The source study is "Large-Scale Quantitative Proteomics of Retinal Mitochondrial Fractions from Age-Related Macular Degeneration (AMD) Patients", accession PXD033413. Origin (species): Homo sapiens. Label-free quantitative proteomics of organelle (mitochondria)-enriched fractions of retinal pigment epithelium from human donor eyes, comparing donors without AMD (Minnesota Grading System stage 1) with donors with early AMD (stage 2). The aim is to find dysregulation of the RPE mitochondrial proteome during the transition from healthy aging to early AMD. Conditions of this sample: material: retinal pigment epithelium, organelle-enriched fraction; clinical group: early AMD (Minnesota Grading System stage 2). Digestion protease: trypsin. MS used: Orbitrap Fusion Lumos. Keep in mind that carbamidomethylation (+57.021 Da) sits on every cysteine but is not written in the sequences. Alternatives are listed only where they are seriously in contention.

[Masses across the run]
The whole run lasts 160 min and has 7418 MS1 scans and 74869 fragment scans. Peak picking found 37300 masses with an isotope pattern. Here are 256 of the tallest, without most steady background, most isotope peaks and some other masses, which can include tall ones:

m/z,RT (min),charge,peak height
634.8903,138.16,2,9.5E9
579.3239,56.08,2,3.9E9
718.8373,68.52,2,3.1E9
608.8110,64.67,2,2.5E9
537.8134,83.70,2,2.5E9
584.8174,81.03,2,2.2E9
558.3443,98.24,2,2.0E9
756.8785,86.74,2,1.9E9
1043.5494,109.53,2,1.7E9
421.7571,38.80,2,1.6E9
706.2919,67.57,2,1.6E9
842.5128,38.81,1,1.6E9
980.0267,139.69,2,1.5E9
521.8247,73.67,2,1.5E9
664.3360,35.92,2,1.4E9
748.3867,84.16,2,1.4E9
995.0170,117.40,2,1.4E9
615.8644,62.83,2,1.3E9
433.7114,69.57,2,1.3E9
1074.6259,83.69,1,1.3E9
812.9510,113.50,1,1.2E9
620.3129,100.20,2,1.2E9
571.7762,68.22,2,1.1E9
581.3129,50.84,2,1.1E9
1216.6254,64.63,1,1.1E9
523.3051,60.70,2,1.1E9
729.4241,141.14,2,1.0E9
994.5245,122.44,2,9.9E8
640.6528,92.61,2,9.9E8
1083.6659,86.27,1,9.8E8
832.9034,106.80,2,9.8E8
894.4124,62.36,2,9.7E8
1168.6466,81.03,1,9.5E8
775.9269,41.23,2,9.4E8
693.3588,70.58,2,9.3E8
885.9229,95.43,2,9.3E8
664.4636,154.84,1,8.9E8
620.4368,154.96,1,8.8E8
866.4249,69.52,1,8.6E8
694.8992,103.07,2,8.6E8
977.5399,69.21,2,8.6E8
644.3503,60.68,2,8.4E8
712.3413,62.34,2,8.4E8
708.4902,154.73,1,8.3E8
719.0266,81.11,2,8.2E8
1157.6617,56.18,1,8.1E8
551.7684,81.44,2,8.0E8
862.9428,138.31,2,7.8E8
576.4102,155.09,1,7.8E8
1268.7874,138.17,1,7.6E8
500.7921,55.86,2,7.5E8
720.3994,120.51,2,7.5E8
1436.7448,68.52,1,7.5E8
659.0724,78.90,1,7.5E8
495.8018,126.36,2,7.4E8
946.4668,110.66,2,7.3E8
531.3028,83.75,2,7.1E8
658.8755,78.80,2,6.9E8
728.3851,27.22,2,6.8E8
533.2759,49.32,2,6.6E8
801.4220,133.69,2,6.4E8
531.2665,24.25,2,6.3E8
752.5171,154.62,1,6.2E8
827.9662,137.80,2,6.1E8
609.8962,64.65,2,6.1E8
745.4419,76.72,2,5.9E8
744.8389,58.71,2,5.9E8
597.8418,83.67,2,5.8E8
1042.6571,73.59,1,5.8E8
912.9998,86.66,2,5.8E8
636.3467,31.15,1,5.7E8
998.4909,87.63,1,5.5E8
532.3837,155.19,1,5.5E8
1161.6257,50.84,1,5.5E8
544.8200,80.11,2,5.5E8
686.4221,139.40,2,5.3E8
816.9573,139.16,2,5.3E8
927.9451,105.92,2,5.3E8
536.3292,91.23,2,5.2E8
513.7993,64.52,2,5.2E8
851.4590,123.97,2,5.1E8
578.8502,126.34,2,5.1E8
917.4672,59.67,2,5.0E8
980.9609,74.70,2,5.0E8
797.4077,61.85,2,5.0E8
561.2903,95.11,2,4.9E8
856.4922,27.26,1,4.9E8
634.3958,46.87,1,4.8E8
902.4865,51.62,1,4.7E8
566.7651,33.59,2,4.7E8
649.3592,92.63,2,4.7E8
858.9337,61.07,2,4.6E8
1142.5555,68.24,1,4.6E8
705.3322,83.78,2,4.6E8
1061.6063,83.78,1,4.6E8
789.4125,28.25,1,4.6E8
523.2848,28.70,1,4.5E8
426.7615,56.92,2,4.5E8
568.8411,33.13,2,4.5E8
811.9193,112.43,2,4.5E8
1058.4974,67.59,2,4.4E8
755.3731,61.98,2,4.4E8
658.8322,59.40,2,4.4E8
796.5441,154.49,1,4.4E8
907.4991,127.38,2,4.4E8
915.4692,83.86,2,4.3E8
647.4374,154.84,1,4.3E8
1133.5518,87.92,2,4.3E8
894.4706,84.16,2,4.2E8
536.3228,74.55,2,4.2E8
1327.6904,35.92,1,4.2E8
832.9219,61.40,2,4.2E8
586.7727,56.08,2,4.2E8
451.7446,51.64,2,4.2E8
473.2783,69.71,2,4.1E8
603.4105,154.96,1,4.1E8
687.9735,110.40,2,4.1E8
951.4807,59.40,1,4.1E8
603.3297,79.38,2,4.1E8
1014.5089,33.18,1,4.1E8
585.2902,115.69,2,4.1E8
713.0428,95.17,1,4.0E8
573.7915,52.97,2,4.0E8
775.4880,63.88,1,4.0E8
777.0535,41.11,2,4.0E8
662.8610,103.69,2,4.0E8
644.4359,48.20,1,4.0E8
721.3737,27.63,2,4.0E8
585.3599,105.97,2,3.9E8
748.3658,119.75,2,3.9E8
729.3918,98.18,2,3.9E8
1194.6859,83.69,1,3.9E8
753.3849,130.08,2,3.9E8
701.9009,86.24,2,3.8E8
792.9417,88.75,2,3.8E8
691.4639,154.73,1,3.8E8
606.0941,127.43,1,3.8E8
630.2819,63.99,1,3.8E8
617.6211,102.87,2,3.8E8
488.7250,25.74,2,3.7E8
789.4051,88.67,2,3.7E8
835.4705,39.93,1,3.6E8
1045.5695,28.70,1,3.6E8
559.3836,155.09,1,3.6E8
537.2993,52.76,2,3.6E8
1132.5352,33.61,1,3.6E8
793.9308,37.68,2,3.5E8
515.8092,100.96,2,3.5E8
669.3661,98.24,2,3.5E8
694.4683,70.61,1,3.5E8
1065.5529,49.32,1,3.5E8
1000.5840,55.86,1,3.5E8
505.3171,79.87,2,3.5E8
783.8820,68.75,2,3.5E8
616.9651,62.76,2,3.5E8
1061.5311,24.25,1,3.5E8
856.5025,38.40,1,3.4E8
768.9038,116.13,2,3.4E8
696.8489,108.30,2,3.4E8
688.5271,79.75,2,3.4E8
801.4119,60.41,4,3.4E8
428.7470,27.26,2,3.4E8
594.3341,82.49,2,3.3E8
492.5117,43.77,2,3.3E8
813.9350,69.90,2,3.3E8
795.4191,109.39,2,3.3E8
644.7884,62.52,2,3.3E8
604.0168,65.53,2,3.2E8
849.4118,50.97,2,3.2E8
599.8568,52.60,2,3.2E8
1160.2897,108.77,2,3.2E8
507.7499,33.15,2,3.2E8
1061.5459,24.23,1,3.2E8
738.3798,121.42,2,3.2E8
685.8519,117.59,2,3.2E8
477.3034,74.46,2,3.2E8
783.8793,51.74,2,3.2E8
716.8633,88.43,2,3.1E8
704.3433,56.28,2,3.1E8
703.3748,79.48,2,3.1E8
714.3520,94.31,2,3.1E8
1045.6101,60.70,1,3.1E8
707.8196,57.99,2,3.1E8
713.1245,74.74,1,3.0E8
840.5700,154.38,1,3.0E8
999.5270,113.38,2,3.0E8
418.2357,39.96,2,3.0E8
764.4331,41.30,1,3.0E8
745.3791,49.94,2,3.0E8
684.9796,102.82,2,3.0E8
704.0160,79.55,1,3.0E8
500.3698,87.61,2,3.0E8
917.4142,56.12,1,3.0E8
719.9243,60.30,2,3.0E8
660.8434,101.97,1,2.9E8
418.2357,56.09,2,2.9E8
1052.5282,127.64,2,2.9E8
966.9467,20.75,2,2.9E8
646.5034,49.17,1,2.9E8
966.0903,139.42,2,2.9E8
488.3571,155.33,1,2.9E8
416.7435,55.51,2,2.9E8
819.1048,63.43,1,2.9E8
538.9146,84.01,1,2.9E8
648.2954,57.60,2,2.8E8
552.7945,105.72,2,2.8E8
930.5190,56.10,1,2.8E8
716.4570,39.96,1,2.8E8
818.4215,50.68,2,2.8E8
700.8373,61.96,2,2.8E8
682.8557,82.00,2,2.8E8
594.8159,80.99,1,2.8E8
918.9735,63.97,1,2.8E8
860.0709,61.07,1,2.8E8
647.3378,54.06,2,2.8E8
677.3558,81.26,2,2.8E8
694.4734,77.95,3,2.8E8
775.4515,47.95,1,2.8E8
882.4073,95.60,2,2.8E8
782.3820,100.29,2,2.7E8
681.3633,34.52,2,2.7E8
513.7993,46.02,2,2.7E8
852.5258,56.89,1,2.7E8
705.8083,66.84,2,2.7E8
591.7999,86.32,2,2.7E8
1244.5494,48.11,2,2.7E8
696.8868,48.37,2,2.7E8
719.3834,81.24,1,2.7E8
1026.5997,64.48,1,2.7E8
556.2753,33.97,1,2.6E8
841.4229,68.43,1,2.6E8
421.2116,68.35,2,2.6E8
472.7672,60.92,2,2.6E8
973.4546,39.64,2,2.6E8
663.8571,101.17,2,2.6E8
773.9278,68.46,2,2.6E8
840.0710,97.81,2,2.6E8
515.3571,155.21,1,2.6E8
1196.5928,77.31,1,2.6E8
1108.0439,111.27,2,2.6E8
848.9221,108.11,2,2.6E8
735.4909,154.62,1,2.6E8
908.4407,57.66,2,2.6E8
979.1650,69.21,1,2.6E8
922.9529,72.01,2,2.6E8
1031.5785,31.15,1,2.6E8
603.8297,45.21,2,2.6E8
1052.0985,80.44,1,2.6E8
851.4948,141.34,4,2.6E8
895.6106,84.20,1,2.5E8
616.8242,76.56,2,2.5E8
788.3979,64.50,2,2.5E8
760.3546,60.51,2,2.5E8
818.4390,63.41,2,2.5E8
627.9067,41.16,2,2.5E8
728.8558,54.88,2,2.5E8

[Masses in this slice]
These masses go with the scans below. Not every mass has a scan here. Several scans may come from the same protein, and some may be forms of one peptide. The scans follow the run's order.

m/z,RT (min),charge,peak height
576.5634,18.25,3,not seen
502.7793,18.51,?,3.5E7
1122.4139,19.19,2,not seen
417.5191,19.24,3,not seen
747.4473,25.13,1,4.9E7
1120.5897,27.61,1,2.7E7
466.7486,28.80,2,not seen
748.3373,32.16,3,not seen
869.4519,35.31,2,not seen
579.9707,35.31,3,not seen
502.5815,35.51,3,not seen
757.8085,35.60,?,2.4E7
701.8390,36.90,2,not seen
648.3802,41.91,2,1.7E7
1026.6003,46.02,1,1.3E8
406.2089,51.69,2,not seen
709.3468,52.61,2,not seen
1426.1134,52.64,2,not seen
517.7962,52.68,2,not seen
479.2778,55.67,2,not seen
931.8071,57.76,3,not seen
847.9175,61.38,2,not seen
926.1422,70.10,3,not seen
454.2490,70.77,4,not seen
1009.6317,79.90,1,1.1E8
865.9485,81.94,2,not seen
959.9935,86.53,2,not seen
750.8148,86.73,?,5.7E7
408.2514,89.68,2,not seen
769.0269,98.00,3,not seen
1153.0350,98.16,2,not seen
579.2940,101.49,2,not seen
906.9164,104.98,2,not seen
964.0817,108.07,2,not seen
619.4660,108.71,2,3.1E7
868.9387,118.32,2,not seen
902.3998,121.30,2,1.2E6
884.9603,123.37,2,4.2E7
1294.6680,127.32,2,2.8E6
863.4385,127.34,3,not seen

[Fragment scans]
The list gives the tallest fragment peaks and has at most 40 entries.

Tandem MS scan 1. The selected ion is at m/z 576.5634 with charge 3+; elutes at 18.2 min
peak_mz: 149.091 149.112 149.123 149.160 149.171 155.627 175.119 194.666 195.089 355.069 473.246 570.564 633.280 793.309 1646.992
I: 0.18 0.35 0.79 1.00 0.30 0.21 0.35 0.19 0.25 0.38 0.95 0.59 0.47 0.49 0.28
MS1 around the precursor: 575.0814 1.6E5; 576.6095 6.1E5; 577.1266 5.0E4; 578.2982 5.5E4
Candidate sequences:
1. EACGHVSGHCCPGGSR, fairly confident
Source protein: PDZ domain-containing protein 2 (PDZD2, O15018)
Interpreted peaks:
175.119	y1
473.246	y5
633.280	y6
793.309	y7
570.564	p-H2O^3
195.089	int(GH)

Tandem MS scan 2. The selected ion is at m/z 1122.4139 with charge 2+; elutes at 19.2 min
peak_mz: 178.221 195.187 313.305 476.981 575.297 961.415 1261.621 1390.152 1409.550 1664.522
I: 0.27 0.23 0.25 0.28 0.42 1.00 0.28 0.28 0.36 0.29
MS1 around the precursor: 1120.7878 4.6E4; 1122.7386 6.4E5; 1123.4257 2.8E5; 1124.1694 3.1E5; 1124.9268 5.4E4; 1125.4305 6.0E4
Candidate sequences:
1. SCNNQCACNSSPCEQQSGR, tentative
Source protein: Scavenger receptor class F member 2 (SCARF2, Q96GP6), if the peptide is right
Interpreted peaks:
575.297	y5
961.415	y8
1409.550	y12

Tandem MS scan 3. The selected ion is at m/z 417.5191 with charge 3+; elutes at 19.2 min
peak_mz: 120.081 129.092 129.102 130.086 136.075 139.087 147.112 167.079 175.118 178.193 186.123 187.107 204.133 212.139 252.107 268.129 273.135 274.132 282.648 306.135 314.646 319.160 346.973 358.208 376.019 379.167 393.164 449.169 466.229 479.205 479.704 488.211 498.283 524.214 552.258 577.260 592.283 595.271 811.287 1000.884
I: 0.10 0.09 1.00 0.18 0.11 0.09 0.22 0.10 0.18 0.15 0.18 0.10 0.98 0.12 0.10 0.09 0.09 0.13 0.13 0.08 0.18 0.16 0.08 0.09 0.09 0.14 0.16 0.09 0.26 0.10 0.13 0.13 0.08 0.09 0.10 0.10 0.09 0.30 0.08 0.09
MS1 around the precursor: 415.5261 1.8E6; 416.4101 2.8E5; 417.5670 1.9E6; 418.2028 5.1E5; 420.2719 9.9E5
Candidate sequences:
1. M(+15.99)KENHEFDGK, confident
Source protein: Long-chain fatty acid transport protein 2 (SLC27A2, O14975)
Interpreted peaks:
147.112	y1
204.133	y2
319.160	y3
466.229	y4
595.271	y5
488.211	y8^2
552.258	y9^2
393.164	b6^2
524.214	b8^2
129.102	y1-H2O
130.086	y1-NH3
186.123	y2-H2O
187.107	y2-NH3
577.260	y5-H2O
479.205	y8-H2O^2
212.139	b2-CH4SO
592.283	b5-CH4SO
252.107	int(NH)
120.081	imm(F)

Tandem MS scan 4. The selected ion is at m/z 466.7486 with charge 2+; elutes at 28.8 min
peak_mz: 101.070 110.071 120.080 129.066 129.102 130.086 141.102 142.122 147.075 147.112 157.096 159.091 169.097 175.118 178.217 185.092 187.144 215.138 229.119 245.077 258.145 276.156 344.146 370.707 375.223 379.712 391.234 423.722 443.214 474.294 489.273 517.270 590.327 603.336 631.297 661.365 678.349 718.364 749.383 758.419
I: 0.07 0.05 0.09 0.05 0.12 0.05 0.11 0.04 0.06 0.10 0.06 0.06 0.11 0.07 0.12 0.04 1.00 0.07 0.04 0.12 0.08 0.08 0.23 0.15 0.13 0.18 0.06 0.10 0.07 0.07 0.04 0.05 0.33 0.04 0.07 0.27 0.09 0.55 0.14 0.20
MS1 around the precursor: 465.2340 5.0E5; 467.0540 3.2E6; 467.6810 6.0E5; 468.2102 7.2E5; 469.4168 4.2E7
Candidate sequences:
1. TIDEVVEK, confident
Source protein: Presequence protease, mitochondrial (PITRM1, Q5JRX3)
Interpreted peaks:
147.112	y1
276.156	y2
375.223	y3
474.294	y4
603.336	y5
718.364	y6
215.138	b2
129.102	y1-H2O
130.086	y1-NH3
258.145	y2-H2O
187.144	a2
229.119	int(ID)
245.077	int(DE)
344.146	int(DEV)
443.214	int(DEVV)

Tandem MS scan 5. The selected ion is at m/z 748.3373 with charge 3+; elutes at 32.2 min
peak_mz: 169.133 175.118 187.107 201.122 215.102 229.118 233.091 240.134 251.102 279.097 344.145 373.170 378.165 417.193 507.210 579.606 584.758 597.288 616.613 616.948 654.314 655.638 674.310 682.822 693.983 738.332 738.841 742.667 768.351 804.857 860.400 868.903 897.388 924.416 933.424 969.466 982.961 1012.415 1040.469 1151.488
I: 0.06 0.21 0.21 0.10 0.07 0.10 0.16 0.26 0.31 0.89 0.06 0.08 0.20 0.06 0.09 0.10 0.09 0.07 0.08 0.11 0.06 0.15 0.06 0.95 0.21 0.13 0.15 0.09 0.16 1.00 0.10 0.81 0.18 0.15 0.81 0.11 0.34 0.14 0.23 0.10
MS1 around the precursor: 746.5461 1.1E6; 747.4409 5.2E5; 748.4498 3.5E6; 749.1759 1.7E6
Candidate sequences:
1. YDVEKDEPVRDENGYCVR, confident
Source protein: Long-chain fatty acid transport protein 2 (SLC27A2, O14975)
Interpreted peaks:
175.118	y1
597.288	y4
768.351	y6
897.388	y7
1012.415	y8
584.758	y9^2
682.822	y11^2
804.857	y13^2
868.903	y14^2
933.424	y15^2
982.961	y16^2
655.638	y16^3
1040.469	y17^2
693.983	y17^3
279.097	b2
378.165	b3
507.210	b4
738.332	b12^2
417.193	y3-NH3
1151.488	y9-NH3
674.310	y11-NH3^2
860.400	y14-NH3^2
924.416	y15-H2O^2
251.102	a2
742.667	p-NH3^3
187.107	int(DV-CO)
201.122	int(VE-CO)
215.102	int(DV)
229.118	int(VE)
344.145	int(DVE)
373.170	int(EKD)

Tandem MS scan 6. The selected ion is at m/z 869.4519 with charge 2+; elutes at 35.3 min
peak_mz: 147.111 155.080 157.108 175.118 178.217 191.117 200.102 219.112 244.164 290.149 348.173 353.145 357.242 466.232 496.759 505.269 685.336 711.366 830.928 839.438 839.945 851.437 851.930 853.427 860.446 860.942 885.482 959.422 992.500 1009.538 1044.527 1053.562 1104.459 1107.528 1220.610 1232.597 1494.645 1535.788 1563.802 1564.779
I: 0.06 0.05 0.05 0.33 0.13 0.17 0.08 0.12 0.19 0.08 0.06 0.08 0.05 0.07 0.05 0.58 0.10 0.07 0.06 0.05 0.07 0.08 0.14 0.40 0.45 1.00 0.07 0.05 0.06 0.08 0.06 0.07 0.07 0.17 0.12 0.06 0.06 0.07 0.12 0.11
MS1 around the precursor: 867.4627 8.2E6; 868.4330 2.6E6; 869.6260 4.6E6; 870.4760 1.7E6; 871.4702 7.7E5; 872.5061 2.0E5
Candidate sequences:
1. QASTLIDRPAPHFER, fairly confident
Source protein: Band 4.1-like protein 2 (EPB41L2, O43491)
Interpreted peaks:
175.118	y1
685.336	y5
853.427	y7
1009.538	y8
505.269	y8^2
200.102	b2
885.482	b8
1053.562	b10
1563.802	b14
157.108	y1-H2O
992.500	y8-NH3
496.759	y8-NH3^2
1107.528	y9-NH3
1220.610	y10-NH3
711.366	b7-H2O
1535.788	a14
860.446	p-H2O^2
860.942	p-NH3^2

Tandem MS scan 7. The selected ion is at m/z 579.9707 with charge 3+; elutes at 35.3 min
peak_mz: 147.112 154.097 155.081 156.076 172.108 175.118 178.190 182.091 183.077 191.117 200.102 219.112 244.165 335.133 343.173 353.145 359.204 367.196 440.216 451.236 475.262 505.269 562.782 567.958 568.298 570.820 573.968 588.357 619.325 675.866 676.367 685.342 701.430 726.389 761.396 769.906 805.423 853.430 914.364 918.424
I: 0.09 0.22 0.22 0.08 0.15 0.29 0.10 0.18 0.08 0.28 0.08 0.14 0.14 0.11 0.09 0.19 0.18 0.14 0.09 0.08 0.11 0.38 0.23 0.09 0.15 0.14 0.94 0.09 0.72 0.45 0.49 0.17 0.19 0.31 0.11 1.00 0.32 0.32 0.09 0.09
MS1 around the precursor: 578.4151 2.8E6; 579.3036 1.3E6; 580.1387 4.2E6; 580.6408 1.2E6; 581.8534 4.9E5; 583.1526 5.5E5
The same neutral mass as scan 6, at another charge and at about the same time. Shared peaks include scan 6's b2, y1, y5, y7 and y8^2.
Candidate sequences:
1. QASTLIDRPAPHFER, confident
Source protein: Band 4.1-like protein 2 (EPB41L2, O43491)
Interpreted peaks:
175.118	y1
685.342	y5
343.173	y5^2
853.430	y7
505.269	y8^2
562.782	y9^2
619.325	y10^2
675.866	y11^2
726.389	y12^2
769.906	y13^2
805.423	y14^2
200.102	b2
761.396	y13-NH3^2
182.091	b2-H2O
183.077	b2-NH3
172.108	a2
573.968	p-H2O^3
676.367	y11^2 M+1

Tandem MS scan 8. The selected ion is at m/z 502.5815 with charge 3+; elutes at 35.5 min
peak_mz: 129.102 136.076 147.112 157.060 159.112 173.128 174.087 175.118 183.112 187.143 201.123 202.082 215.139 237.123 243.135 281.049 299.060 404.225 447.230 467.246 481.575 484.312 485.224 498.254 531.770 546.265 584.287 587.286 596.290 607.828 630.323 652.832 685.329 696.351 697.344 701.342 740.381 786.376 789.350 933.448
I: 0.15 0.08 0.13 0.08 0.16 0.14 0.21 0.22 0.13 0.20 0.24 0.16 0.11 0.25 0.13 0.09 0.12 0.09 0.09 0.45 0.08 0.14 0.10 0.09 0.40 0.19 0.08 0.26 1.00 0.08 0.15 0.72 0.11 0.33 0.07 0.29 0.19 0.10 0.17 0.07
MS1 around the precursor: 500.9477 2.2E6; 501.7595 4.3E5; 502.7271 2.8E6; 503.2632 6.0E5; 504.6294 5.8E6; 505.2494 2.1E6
Candidate sequences:
1. NSLEEFRPEASAR, confident
Source protein: Transmembrane and coiled-coil domain protein 3 (TMCC3, Q9ULS5)
Interpreted peaks:
175.118	y1
404.225	y4
630.323	y6
467.246	y8^2
531.770	y9^2
596.290	y10^2
652.832	y11^2
696.351	y12^2
202.082	b2
587.286	b10^2
174.087	a2
173.128	int(SL-CO)
183.112	int(SL-H2O)
201.123	int(SL)
215.139	int(LE-CO)
243.135	int(LE)

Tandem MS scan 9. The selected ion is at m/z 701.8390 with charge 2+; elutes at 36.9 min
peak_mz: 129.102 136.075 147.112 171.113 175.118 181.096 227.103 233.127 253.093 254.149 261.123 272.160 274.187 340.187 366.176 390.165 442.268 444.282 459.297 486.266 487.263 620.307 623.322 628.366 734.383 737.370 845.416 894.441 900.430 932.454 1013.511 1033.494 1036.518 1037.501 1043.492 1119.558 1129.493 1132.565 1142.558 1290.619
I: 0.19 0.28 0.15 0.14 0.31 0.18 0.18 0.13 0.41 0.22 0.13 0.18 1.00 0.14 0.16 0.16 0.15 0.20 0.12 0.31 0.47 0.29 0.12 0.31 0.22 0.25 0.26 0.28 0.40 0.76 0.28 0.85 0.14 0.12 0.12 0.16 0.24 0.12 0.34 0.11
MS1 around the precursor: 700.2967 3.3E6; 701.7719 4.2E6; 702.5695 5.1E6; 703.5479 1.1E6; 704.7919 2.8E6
Candidate sequences:
1. YPELYNHPDVR, confident
Source protein: Serine/threonine-protein kinase Sgk3 (SGK3, Q96BR1)
Interpreted peaks:
175.118	y1
274.187	y2
486.266	y4
623.322	y5
737.370	y6
900.430	y7
1013.511	y8
1142.558	y9
620.307	y10^2
261.123	b2
390.165	b3
1129.493	b9
233.127	a2
227.103	int(PE)
340.187	int(PEL)
136.075	imm(Y)

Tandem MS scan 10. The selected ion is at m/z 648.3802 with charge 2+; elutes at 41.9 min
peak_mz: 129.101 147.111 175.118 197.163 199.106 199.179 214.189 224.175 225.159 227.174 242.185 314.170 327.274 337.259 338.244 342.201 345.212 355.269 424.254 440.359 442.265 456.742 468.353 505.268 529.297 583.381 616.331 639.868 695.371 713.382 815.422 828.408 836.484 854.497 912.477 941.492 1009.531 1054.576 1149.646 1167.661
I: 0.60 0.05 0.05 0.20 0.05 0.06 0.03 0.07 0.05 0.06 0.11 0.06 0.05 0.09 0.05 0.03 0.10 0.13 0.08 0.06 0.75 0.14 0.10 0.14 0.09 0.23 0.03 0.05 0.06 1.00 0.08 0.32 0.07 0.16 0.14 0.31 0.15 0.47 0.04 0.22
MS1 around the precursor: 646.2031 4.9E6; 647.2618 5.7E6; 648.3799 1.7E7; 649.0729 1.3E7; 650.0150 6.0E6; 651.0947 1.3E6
Candidate sequences:
1. KLLLDPSSPPTK, confident
Source protein: Ragulator complex protein LAMTOR1 (LAMTOR1, Q6IAA8)
Interpreted peaks:
147.111	y1
345.212	y3
442.265	y4
529.297	y5
616.331	y6
713.382	y7
828.408	y8
941.492	y9
1054.576	y10
1167.661	y11
242.185	b2
355.269	b3
468.353	b4
583.381	b5
854.497	b8
1149.646	b11
129.101	y1-H2O
424.254	y4-H2O
695.371	y7-H2O
224.175	b2-H2O
225.159	b2-NH3
337.259	b3-H2O
338.244	b3-NH3
836.484	b8-H2O
214.189	a2
327.274	a3
440.359	a4
639.868	p-NH3^2
199.106	int(PT)
199.179	int(LL-CO)
227.174	int(LL)
342.201	int(LLD)

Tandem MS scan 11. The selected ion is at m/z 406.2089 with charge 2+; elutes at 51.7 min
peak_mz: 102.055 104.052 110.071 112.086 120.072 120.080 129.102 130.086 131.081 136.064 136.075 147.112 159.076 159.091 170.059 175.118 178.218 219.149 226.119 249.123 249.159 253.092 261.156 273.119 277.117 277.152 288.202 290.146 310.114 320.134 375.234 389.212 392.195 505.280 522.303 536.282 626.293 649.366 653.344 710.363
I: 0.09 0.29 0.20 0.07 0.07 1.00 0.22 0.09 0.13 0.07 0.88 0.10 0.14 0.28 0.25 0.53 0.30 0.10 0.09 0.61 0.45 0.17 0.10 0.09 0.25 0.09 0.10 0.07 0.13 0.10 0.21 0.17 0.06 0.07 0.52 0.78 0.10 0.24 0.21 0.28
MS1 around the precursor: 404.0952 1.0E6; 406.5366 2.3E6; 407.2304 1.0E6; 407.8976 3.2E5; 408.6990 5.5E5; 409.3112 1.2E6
Candidate sequences:
1. TGMFSIR, confident
Source protein: Very-long-chain (3R)-3-hydroxyacyl-CoA dehydratase 1 (HACD1, B0YJ81)
Interpreted peaks:
175.118	y1
288.202	y2
375.234	y3
522.303	y4
653.344	y5
710.363	y6
159.076	b2
505.280	y4-NH3
131.081	a2
104.052	imm(M)
112.086	imm(R-NH3)
120.080	imm(F)

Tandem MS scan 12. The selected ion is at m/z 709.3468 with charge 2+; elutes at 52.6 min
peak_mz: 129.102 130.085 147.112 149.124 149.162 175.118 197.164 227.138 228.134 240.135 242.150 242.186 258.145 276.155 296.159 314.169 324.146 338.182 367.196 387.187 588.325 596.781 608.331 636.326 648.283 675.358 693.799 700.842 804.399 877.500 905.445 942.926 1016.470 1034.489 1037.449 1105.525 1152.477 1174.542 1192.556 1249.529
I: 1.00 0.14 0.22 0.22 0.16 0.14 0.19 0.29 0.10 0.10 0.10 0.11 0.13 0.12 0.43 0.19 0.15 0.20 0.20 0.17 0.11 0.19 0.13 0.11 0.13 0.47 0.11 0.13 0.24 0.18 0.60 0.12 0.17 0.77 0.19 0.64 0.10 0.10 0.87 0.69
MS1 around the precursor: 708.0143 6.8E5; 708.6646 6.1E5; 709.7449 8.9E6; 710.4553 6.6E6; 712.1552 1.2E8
Candidate sequences: unknown

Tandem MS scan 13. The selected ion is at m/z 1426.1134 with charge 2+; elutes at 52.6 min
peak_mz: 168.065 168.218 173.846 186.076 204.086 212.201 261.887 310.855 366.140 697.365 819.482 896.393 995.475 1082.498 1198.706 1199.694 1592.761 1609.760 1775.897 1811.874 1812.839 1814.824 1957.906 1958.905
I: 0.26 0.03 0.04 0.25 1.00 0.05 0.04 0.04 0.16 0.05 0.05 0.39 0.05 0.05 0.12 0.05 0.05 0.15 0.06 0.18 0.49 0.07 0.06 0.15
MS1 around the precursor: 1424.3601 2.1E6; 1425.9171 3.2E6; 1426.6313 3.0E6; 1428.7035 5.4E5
Candidate sequences:
1. LVAN(+1241.45)ESVPFETSCR as its M+1 isotope, fairly confident
Source protein: Transmembrane prolyl 4-hydroxylase (P4HTM, Q9NXG6)
Interpreted peaks:
896.393	y7
995.475	y8
1082.498	y9
168.065	ox HexNAc-2H2O
186.076	ox HexNAc-H2O
204.086	ox HexNAc
366.140	ox HexHexNAc
1811.874	Y1
1957.906	Y1+Fuc
1958.905	Y1+Fuc M+1

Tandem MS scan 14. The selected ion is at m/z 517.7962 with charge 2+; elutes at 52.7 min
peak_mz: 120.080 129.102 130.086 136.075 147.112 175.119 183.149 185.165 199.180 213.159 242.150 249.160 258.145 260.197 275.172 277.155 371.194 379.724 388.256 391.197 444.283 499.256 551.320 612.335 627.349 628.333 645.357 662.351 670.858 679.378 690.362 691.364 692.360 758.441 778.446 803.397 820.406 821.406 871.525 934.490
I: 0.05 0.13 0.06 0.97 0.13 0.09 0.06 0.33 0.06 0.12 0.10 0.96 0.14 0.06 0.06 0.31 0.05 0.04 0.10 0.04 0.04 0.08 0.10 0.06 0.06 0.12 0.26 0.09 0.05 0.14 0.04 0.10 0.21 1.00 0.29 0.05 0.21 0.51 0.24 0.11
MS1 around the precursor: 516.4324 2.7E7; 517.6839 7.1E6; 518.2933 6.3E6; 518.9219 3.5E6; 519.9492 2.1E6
Candidate sequences:
1. YLLQEQLK, confident
Source protein: Lon protease homolog, mitochondrial (LONP1, P36776)
Interpreted peaks:
147.112	y1
260.197	y2
388.256	y3
645.357	y5
758.441	y6
379.724	y6^2
871.525	y7
277.155	b2
129.102	y1-H2O
130.086	y1-NH3
627.349	y5-H2O
628.333	y5-NH3
249.160	a2
242.150	int(LQ)
371.194	int(LQE)
136.075	imm(Y)
Probable second peptide in the scan: SGIVQYLQK (2+, m/z 518.29): b3 258.145, y2 275.172, y4 551.320, y5 679.378, y6 778.446

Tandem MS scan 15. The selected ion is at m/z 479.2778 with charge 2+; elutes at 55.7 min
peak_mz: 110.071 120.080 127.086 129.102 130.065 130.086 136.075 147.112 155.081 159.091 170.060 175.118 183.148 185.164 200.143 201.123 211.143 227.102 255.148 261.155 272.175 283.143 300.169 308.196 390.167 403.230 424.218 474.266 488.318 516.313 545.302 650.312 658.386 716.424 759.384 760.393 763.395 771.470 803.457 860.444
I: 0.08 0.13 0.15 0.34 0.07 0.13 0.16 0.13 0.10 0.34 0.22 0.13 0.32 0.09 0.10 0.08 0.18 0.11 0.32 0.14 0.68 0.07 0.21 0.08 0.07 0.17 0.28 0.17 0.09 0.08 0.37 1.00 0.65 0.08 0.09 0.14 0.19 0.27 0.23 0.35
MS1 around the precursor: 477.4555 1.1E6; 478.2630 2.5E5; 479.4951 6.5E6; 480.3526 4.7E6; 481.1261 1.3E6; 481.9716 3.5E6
Candidate sequences:
1. WLLAAGAQK, confident
Source protein: Tripeptidyl-peptidase 1 (TPP1, O14773)
Interpreted peaks:
147.112	y1
403.230	y4
474.266	y5
545.302	y6
658.386	y7
771.470	y8
300.169	b2
129.102	y1-H2O
130.086	y1-NH3
272.175	a2
159.091	imm(W)

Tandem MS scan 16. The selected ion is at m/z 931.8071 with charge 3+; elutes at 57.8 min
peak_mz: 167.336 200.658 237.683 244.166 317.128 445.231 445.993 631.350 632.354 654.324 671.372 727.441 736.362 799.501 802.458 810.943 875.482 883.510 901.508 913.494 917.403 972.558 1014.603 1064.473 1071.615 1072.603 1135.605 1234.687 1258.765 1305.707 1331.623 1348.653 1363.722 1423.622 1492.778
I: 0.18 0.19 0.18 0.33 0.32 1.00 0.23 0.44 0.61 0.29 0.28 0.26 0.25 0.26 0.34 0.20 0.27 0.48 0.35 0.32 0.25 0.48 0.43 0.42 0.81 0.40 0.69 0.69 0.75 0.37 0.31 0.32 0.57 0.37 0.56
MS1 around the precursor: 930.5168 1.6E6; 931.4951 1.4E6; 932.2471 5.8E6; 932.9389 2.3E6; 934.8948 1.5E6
Candidate sequences:
1. NSLEEFRPEASARAYGGSATIVN(+0.98)KPK, tentative
2. N(+0.98)SLEEFRPEASARAYGGSATIVNKPK, doubtful
Source protein: Transmembrane and coiled-coil domain protein 3 (TMCC3, Q9ULS5), if the peptide is right
Interpreted peaks, assuming the first:
244.166	y2
1072.603	y11
810.943	y16^2
1331.623	b12

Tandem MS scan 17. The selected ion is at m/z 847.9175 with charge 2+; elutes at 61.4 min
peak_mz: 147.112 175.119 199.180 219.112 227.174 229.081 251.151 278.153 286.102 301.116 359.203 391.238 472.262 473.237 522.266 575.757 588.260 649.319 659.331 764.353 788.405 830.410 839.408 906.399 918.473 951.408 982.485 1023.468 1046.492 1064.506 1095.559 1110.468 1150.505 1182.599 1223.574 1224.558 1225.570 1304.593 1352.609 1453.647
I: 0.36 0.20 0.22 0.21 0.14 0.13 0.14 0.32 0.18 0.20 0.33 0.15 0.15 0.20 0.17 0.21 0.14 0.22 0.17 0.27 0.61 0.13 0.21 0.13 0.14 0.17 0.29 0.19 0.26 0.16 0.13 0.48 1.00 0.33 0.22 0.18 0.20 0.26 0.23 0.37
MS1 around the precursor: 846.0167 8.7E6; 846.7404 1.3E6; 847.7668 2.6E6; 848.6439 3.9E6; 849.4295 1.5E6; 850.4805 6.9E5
Candidate sequences:
1. KLTELSMQDEELMK, confident
Source protein: Mitochondrial import inner membrane translocase subunit Tim10 (TIMM10, P62072)
Interpreted peaks:
147.112	y1
278.153	y2
391.238	y3
649.319	y5
764.353	y6
1023.468	y8
1110.468	y9
1223.574	y10
1352.609	y11
1453.647	y12
1304.593	b11
839.408	p-NH3^2

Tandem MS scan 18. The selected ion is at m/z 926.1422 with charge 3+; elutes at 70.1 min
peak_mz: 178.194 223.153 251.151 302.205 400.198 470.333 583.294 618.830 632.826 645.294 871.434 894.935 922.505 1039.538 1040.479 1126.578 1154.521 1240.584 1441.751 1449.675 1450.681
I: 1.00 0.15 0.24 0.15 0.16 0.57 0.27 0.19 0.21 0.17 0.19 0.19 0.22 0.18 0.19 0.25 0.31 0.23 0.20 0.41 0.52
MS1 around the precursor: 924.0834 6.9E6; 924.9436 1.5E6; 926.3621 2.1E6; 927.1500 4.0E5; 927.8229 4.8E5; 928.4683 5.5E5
Candidate sequences:
1. KTVAYHEAGHAVAGWYLEHADPLLK, fairly confident
Source protein: Mitochondrial inner membrane m-AAA protease component AFG3L2 (AFG3L2, Q9Y4W6)
Interpreted peaks:
470.333	y4
922.505	y8
1441.751	y12
583.294	b11^2
632.826	b12^2
871.434	b16^2

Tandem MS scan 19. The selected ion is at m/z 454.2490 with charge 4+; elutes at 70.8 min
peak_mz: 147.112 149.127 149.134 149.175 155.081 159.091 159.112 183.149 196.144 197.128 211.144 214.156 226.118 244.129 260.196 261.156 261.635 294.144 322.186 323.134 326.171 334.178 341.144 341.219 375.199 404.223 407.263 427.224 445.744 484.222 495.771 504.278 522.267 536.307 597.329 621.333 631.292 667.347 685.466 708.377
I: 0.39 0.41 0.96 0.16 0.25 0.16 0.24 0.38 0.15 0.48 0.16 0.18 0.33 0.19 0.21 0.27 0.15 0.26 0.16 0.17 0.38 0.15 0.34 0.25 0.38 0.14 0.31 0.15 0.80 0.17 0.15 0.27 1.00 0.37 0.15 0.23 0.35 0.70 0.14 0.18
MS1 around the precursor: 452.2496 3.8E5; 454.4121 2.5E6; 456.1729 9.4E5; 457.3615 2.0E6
Candidate sequences:
1. LKDIEHALSVSVFNNK, confident
Source protein: Torsin-1A (TOR1A, O14656)
Interpreted peaks:
147.112	y1
261.156	y2
375.199	y3
522.267	y4
261.635	y4^2
621.333	y5
708.377	y6
404.223	b7^2
504.278	b9^2
597.329	b11^2
244.129	y2-NH3
495.771	b9-NH3^2
322.186	int(HAL)
334.178	int(SVF)

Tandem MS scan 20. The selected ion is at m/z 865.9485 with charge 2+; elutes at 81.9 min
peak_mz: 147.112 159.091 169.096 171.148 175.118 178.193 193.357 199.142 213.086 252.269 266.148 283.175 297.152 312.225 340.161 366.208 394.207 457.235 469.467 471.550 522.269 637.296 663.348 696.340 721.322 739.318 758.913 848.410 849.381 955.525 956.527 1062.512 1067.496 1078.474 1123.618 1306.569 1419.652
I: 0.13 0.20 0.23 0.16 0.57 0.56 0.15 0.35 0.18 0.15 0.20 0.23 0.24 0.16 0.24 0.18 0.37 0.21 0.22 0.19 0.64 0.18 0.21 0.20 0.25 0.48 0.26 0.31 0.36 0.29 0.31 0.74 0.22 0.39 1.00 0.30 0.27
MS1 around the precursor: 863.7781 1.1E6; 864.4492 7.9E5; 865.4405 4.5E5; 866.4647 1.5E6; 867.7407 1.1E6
Candidate sequences:
1. VVILDEPTAGVDPYSR, fairly confident
Source protein: Phospholipid-transporting ATPase ABCA1 (ABCA1, O95477)
Interpreted peaks:
175.118	y1
522.269	y4
637.296	y5
1062.512	y10
1306.569	y12
1419.652	y13
199.142	b2
312.225	b3
171.148	a2
Probable second peptide in the scan: DPPAETQPQNPPAQPAPNAWQVIK (3+, m/z 865.44): y1 147.112, b2 213.086, b7 739.318, y8 955.525, b10 1078.474, y10 1123.618

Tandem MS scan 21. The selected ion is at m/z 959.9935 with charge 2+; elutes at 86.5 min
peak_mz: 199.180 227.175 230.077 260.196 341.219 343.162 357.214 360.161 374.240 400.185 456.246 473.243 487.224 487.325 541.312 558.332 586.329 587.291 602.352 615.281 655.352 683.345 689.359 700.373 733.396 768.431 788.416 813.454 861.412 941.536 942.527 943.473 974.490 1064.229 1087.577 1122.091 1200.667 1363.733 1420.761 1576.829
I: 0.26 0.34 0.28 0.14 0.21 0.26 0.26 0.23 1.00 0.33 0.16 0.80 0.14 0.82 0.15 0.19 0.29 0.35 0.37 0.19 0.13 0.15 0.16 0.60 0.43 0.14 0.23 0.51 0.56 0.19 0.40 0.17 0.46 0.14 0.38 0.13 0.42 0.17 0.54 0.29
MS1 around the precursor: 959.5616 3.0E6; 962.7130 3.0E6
Candidate sequences:
1. NDLGVGYLLIGDNDNAKK, confident
Source protein: Aspartyl/asparaginyl beta-hydroxylase (ASPH, Q12797)
Interpreted peaks:
689.359	y6
861.412	y8
974.490	y9
1087.577	y10
1200.667	y11
1363.733	y12
1420.761	y13
1576.829	y15
230.077	b2
343.162	b3
400.185	b4

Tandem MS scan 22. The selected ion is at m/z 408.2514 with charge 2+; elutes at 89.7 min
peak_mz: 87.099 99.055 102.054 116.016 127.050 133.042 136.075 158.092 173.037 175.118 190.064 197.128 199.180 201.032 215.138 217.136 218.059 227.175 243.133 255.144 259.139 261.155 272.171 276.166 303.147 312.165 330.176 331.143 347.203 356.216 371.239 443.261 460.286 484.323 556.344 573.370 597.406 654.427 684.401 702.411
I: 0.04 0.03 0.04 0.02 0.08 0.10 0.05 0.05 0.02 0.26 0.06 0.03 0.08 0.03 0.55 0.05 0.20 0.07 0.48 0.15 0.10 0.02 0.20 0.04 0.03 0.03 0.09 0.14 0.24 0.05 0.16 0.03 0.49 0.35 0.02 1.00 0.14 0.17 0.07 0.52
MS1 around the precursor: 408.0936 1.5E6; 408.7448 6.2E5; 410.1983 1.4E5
Candidate sequences:
1. IEILATR, confident
Source protein: Annexin A6 (ANXA6, P08133) (or a close relative)
Interpreted peaks:
175.118	y1
276.166	y2
347.203	y3
460.286	y4
573.370	y5
702.411	y6
243.133	b2
356.216	b3
158.092	y1-NH3
259.139	y2-NH3
330.176	y3-NH3
443.261	y4-NH3
556.344	y5-NH3
684.401	y6-H2O
215.138	a2
199.180	int(IL-CO)
227.175	int(IL)
102.054	imm(E)

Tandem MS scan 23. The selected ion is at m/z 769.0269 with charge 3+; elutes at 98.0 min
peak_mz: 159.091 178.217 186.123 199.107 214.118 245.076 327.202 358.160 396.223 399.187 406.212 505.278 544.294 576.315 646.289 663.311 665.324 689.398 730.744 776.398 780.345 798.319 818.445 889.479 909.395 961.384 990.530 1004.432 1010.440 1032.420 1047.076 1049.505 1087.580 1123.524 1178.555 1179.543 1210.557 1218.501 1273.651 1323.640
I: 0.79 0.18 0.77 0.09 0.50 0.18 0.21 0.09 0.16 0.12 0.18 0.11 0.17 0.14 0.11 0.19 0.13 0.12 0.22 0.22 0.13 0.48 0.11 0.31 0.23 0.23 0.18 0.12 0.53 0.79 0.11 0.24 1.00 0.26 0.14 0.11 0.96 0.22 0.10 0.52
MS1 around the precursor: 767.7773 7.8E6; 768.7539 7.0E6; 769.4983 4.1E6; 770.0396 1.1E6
Candidate sequences:
1. HLCGDTNYAWPTAEIAVMGAK, confident
Source protein: Propionyl-CoA carboxylase beta chain, mitochondrial (PCCB, P05166)
Interpreted peaks:
406.212	y4
505.278	y5
576.315	y6
689.398	y7
818.445	y8
889.479	y9
990.530	y10
1087.580	y11
544.294	y11^2
1273.651	y12
798.319	b7
961.384	b8
1032.420	b9
1218.501	b10
199.107	int(PT)
399.187	int(PTAE)
159.091	imm(W)
Probable second peptide in the scan: NVISLTEDVDEFR (2+, m/z 768.88): b2 214.118, b3 327.202, y5 665.324, y7 909.395, y8 1010.440, y9 1123.524, y10 1210.557, y11 1323.640

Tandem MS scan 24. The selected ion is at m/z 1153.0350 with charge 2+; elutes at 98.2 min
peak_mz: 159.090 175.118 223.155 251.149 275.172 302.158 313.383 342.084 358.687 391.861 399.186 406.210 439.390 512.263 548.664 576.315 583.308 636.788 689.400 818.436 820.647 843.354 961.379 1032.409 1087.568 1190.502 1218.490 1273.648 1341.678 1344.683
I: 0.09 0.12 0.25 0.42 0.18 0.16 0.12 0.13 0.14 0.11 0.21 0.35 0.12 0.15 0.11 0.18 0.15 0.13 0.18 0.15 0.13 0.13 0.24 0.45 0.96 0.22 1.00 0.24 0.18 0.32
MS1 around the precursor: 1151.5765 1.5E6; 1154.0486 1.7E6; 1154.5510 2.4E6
Same neutral mass as scan 23, in a different charge state and at about the same time. Shared peaks include that scan's b9, b10, y4, y6, y7, y8, y11 and y12.
Candidate sequences:
1. HLCGDTNYAWPTAEIAVMGAK, fairly confident
Source protein: Propionyl-CoA carboxylase beta chain, mitochondrial (PCCB, P05166)
Interpreted peaks:
275.172	y3
406.210	y4
576.315	y6
689.400	y7
818.436	y8
1087.568	y11
1273.648	y12
1344.683	y13
251.149	b2
961.379	b8
1032.409	b9
1218.490	b10
223.155	a2
1190.502	a10
399.186	int(PTAE)
583.308	int(PTAEIA)
159.090	imm(W)

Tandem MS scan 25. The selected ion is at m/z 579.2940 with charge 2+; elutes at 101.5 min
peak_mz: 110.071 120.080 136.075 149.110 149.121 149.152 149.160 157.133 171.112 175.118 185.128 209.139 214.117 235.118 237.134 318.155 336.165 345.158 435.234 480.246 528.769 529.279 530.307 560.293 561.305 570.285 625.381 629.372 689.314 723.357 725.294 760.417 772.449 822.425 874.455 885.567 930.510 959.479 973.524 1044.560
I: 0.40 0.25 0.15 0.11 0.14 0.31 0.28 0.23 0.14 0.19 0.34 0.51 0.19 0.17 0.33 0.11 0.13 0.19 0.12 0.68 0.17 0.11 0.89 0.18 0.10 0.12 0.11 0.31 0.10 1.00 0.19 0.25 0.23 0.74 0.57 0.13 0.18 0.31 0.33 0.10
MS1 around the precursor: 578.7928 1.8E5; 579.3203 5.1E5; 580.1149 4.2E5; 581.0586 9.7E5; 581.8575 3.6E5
Candidate sequences:
1. TPHVYWAQR, confident
Source protein: Very-long-chain (3R)-3-hydroxyacyl-CoA dehydratase 3 (HACD3, Q9P035)
Interpreted peaks:
175.118	y1
560.293	y4
723.357	y5
822.425	y6
959.479	y7
480.246	y7^2
528.769	y8^2
336.165	b3
435.234	b4
318.155	b3-H2O
171.112	a2
570.285	p-H2O^2
209.139	int(HV-CO)
235.118	int(PH)
237.134	int(HV)
110.071	imm(H)
136.075	imm(Y)

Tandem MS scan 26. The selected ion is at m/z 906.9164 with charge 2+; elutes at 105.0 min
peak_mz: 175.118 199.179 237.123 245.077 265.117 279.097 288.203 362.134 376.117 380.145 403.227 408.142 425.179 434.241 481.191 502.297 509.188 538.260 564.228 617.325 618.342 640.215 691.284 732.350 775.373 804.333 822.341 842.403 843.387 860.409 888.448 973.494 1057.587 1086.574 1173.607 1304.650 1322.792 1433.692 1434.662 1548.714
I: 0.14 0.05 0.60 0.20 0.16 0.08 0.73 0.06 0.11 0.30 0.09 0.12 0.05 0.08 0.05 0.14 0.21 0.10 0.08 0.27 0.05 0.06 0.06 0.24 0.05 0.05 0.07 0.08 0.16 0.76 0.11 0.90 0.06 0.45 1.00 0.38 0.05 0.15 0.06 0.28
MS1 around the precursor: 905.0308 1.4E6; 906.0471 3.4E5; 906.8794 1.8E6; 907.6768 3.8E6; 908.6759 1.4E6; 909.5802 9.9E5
Candidate sequences:
1. TYDEMSLIQDDVDLR, confident
Source protein: Transmembrane prolyl 4-hydroxylase (P4HTM, Q9NXG6)
Interpreted peaks:
175.118	y1
288.203	y2
403.227	y3
502.297	y4
617.325	y5
732.350	y6
860.409	y7
973.494	y8
1086.574	y9
1173.607	y10
1304.650	y11
1433.692	y12
1548.714	y13
265.117	b2
380.145	b3
509.188	b4
842.403	y7-H2O
843.387	y7-NH3
362.134	b3-H2O
237.123	a2
481.191	a4
245.077	int(DE)
279.097	int(YD)
376.117	int(DEM)
408.142	int(YDE)

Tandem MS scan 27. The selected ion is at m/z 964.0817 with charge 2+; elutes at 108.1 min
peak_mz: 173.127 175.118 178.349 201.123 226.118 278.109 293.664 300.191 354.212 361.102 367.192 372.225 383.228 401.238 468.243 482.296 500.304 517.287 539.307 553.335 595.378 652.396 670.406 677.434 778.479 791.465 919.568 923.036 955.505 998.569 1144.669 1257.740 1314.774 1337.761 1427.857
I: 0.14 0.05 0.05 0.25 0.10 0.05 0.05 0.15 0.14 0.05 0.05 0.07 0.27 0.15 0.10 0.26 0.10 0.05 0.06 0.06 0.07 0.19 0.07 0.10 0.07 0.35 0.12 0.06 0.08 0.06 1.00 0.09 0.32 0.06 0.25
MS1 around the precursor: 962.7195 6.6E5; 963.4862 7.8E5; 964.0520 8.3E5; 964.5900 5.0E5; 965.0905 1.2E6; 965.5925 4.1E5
Candidate sequences:
1. SLVTVLGIPQKPIITGYK, confident
Source protein: Cell adhesion molecule 3 (CADM3, Q8N126)
Interpreted peaks:
367.192	y3
468.243	y4
791.465	y7
919.568	y8
1144.669	y10
1257.740	y11
1314.774	y12
1427.857	y13
201.123	b2
300.191	b3
401.238	b4
500.304	b5
670.406	b7
383.228	b4-H2O
482.296	b5-H2O
595.378	b6-H2O
652.396	b7-H2O
173.127	a2
226.118	int(PQ)
354.212	int(PQK)
677.434	int(PQKPII)

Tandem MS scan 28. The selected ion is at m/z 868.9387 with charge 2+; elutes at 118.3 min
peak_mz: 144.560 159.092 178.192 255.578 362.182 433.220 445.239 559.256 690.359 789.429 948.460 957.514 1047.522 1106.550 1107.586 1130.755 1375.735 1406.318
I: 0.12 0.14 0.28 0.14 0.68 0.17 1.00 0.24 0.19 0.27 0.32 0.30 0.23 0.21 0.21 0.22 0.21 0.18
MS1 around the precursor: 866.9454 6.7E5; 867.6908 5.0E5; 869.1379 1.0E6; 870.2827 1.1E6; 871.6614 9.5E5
Candidate sequences:
1. (-17.03)-QLHAGSLVSVMWPNSK, fairly confident
Source protein: Mitofusin-2 (MFN2, O95140)
Interpreted peaks:
445.239	y4
948.460	y8
1047.522	y9
362.182	b3
433.220	b4
690.359	b7
789.429	b8
1106.550	b11
559.256	b6-H2O
957.514	b10-H2O
159.092	imm(W)

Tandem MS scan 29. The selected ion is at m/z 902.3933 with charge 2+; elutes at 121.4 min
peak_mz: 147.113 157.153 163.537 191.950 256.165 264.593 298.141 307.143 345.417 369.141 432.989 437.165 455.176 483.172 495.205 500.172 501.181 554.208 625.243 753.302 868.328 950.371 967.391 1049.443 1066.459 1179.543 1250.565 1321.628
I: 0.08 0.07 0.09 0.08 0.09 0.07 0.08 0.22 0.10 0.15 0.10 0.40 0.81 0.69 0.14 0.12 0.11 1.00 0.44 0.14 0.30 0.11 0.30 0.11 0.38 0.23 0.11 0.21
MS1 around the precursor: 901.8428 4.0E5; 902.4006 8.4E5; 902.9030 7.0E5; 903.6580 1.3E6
Candidate sequences: unknown

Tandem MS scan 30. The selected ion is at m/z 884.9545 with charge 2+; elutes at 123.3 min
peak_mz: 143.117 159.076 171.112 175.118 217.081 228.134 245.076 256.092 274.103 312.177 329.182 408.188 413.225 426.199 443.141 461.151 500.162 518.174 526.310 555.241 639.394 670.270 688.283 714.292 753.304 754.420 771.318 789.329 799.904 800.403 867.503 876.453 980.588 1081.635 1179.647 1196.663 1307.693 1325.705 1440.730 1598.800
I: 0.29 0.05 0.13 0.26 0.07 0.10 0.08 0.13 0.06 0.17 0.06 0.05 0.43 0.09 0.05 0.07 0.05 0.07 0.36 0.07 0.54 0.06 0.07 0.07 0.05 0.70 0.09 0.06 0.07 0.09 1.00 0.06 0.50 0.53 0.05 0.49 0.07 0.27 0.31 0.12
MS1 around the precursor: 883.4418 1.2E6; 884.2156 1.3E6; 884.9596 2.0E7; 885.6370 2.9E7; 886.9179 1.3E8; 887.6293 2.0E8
Candidate sequences:
1. GLGTDEDTIIDIITHR, confident
Source protein: Annexin A6 (ANXA6, P08133)
Interpreted peaks:
175.118	y1
312.177	y2
413.225	y3
526.310	y4
639.394	y5
754.420	y6
867.503	y7
980.588	y8
1081.635	y9
1196.663	y10
1325.705	y11
1440.730	y12
1598.800	y14
799.904	y14^2
171.112	b2
228.134	b3
329.182	b4
688.283	b7
789.329	b8
1307.693	y11-H2O
426.199	b5-H2O
555.241	b6-H2O
670.270	b7-H2O
771.318	b8-H2O
143.117	a2
159.076	int(GT)
217.081	int(TD)
245.076	int(DE)
256.092	int(GTD-H2O)
274.103	int(GTD)
461.151	int(TDED)
800.403	y14^2 M+1

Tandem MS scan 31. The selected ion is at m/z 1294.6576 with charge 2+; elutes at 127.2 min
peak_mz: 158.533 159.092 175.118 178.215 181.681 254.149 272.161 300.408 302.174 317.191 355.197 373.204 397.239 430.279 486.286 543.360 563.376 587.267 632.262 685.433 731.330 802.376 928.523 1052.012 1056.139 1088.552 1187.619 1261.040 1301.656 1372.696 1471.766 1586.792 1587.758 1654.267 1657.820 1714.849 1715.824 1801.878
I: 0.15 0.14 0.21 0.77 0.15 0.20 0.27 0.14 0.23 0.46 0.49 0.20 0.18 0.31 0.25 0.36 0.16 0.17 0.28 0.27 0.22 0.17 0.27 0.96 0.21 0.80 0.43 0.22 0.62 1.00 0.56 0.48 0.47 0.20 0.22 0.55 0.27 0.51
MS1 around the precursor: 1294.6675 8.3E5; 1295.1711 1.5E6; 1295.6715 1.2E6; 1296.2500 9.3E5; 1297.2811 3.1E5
Candidate sequences:
1. LASLTPGFSGADVANVCNEAALIAAR, confident
Source protein: Mitochondrial inner membrane m-AAA protease component AFG3L2 (AFG3L2, Q9Y4W6)
Interpreted peaks:
175.118	y1
317.191	y3
430.279	y4
543.360	y5
685.433	y7
928.523	y9
1088.552	y10
1187.619	y11
1301.656	y12
1372.696	y13
1471.766	y14
1586.792	y15
1657.820	y16
1714.849	y17
1801.878	y18
1052.012	y21^2
272.161	b3
486.286	b5
254.149	b3-H2O
373.204	int(ASLT)

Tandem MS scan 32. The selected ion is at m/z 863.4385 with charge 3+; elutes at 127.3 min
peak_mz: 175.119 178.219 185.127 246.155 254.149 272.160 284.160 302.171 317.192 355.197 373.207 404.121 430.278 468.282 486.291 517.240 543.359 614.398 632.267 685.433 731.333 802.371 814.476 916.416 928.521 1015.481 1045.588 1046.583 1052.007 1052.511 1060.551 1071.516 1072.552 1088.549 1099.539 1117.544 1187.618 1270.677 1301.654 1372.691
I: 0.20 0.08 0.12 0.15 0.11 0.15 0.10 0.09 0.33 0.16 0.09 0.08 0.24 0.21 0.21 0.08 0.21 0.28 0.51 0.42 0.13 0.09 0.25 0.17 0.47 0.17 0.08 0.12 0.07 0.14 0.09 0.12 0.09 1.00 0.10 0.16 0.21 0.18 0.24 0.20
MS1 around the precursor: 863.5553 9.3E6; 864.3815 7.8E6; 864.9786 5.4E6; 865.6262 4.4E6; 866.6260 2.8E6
The same neutral mass as scan 31, in a different charge state and at about the same time. The peaks in common include that scan's y5, y7, y9, y10, y11, y12, y13 and y21^2.
Candidate sequences:
1. LASLTPGFSGADVANVCNEAALIAAR, fairly confident
Source protein: Mitochondrial inner membrane m-AAA protease component AFG3L2 (AFG3L2, Q9Y4W6)
Interpreted peaks:
175.119	y1
246.155	y2
317.192	y3
430.278	y4
543.359	y5
614.398	y6
685.433	y7
814.476	y8
928.521	y9
1088.549	y10
1187.618	y11
1301.654	y12
1372.691	y13
1052.007	y21^2
185.127	b2
272.160	b3
486.291	b5
1117.544	b12
1071.516	y10-NH3
254.149	b3-H2O
468.282	b5-H2O
1099.539	b12-H2O
284.160	int(SLT-H2O)
302.171	int(SLT)
373.207	int(ASLT)
404.121	int(CNE)
517.240	int(PGFSGA)
1052.511	y21^2 M+1

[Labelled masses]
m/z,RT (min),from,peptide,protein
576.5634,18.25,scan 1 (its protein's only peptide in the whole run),EACGHVSGHCCPGGSR,PDZD2 (rests on one peptide)
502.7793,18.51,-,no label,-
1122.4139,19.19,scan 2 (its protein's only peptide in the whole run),SCNNQCACNSSPCEQQSGR (uncertain),"SCARF2, if the peptide is right (rests on one peptide)"
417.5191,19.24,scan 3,M(+15.99)KENHEFDGK,SLC27A2
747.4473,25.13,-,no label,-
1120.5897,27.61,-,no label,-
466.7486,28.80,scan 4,TIDEVVEK,PITRM1
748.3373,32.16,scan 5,YDVEKDEPVRDENGYCVR,SLC27A2
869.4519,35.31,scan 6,QASTLIDRPAPHFER,EPB41L2
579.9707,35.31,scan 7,QASTLIDRPAPHFER,EPB41L2
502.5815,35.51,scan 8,NSLEEFRPEASAR,TMCC3
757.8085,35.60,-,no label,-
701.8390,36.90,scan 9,YPELYNHPDVR,SGK3
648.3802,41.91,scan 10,KLLLDPSSPPTK,LAMTOR1
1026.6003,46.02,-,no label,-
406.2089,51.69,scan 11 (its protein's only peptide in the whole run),TGMFSIR,HACD1 (rests on one peptide)
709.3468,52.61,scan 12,no label,-
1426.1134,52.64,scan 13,LVAN(+1241.45)ESVPFETSCR as its M+1 isotope,P4HTM
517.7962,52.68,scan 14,YLLQEQLK,LONP1
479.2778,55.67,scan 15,WLLAAGAQK,TPP1
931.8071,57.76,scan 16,NSLEEFRPEASARAYGGSATIVN(+0.98)KPK (only a guess),"TMCC3, if the peptide is right"
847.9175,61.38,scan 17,KLTELSMQDEELMK,TIMM10
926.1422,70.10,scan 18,KTVAYHEAGHAVAGWYLEHADPLLK,AFG3L2
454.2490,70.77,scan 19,LKDIEHALSVSVFNNK,TOR1A
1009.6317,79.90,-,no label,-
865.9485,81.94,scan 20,VVILDEPTAGVDPYSR,ABCA1
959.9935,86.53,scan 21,NDLGVGYLLIGDNDNAKK,ASPH
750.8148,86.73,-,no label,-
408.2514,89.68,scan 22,IEILATR,ANXA6 (or a close relative)
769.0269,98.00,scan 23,HLCGDTNYAWPTAEIAVMGAK,PCCB
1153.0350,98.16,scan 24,HLCGDTNYAWPTAEIAVMGAK,PCCB
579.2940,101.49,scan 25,TPHVYWAQR,HACD3
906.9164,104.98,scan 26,TYDEMSLIQDDVDLR,P4HTM
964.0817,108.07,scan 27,SLVTVLGIPQKPIITGYK,CADM3
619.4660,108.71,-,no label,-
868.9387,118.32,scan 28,(-17.03)-QLHAGSLVSVMWPNSK,MFN2
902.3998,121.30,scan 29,no label,-
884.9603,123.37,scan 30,GLGTDEDTIIDIITHR,ANXA6
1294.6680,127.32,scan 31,LASLTPGFSGADVANVCNEAALIAAR,AFG3L2
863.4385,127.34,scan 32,LASLTPGFSGADVANVCNEAALIAAR,AFG3L2

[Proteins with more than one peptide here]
- Scans 3 and 5: 2 peptides of Long-chain fatty acid transport protein 2 (SLC27A2, O14975). These scans cover residues 399-416 and 531-540 of its 620 residues.
- Scans 13 and 26: 2 peptides of Transmembrane prolyl 4-hydroxylase (P4HTM, Q9NXG6). These scans cover residues 345-358 and 384-398 of its 502 residues.
- Scans 18, 31 and 32: 2 peptides of Mitochondrial inner membrane m-AAA protease component AFG3L2 (AFG3L2, Q9Y4W6). These scans cover residues 509-534 and 569-593 of its 797 residues.
- Scans 22 and 30: 2 peptides of Annexin A6 (ANXA6, P08133). These scans cover residues 378-393 and 459-465 of its 673 residues. 1 of the peptides could also come from a close relative.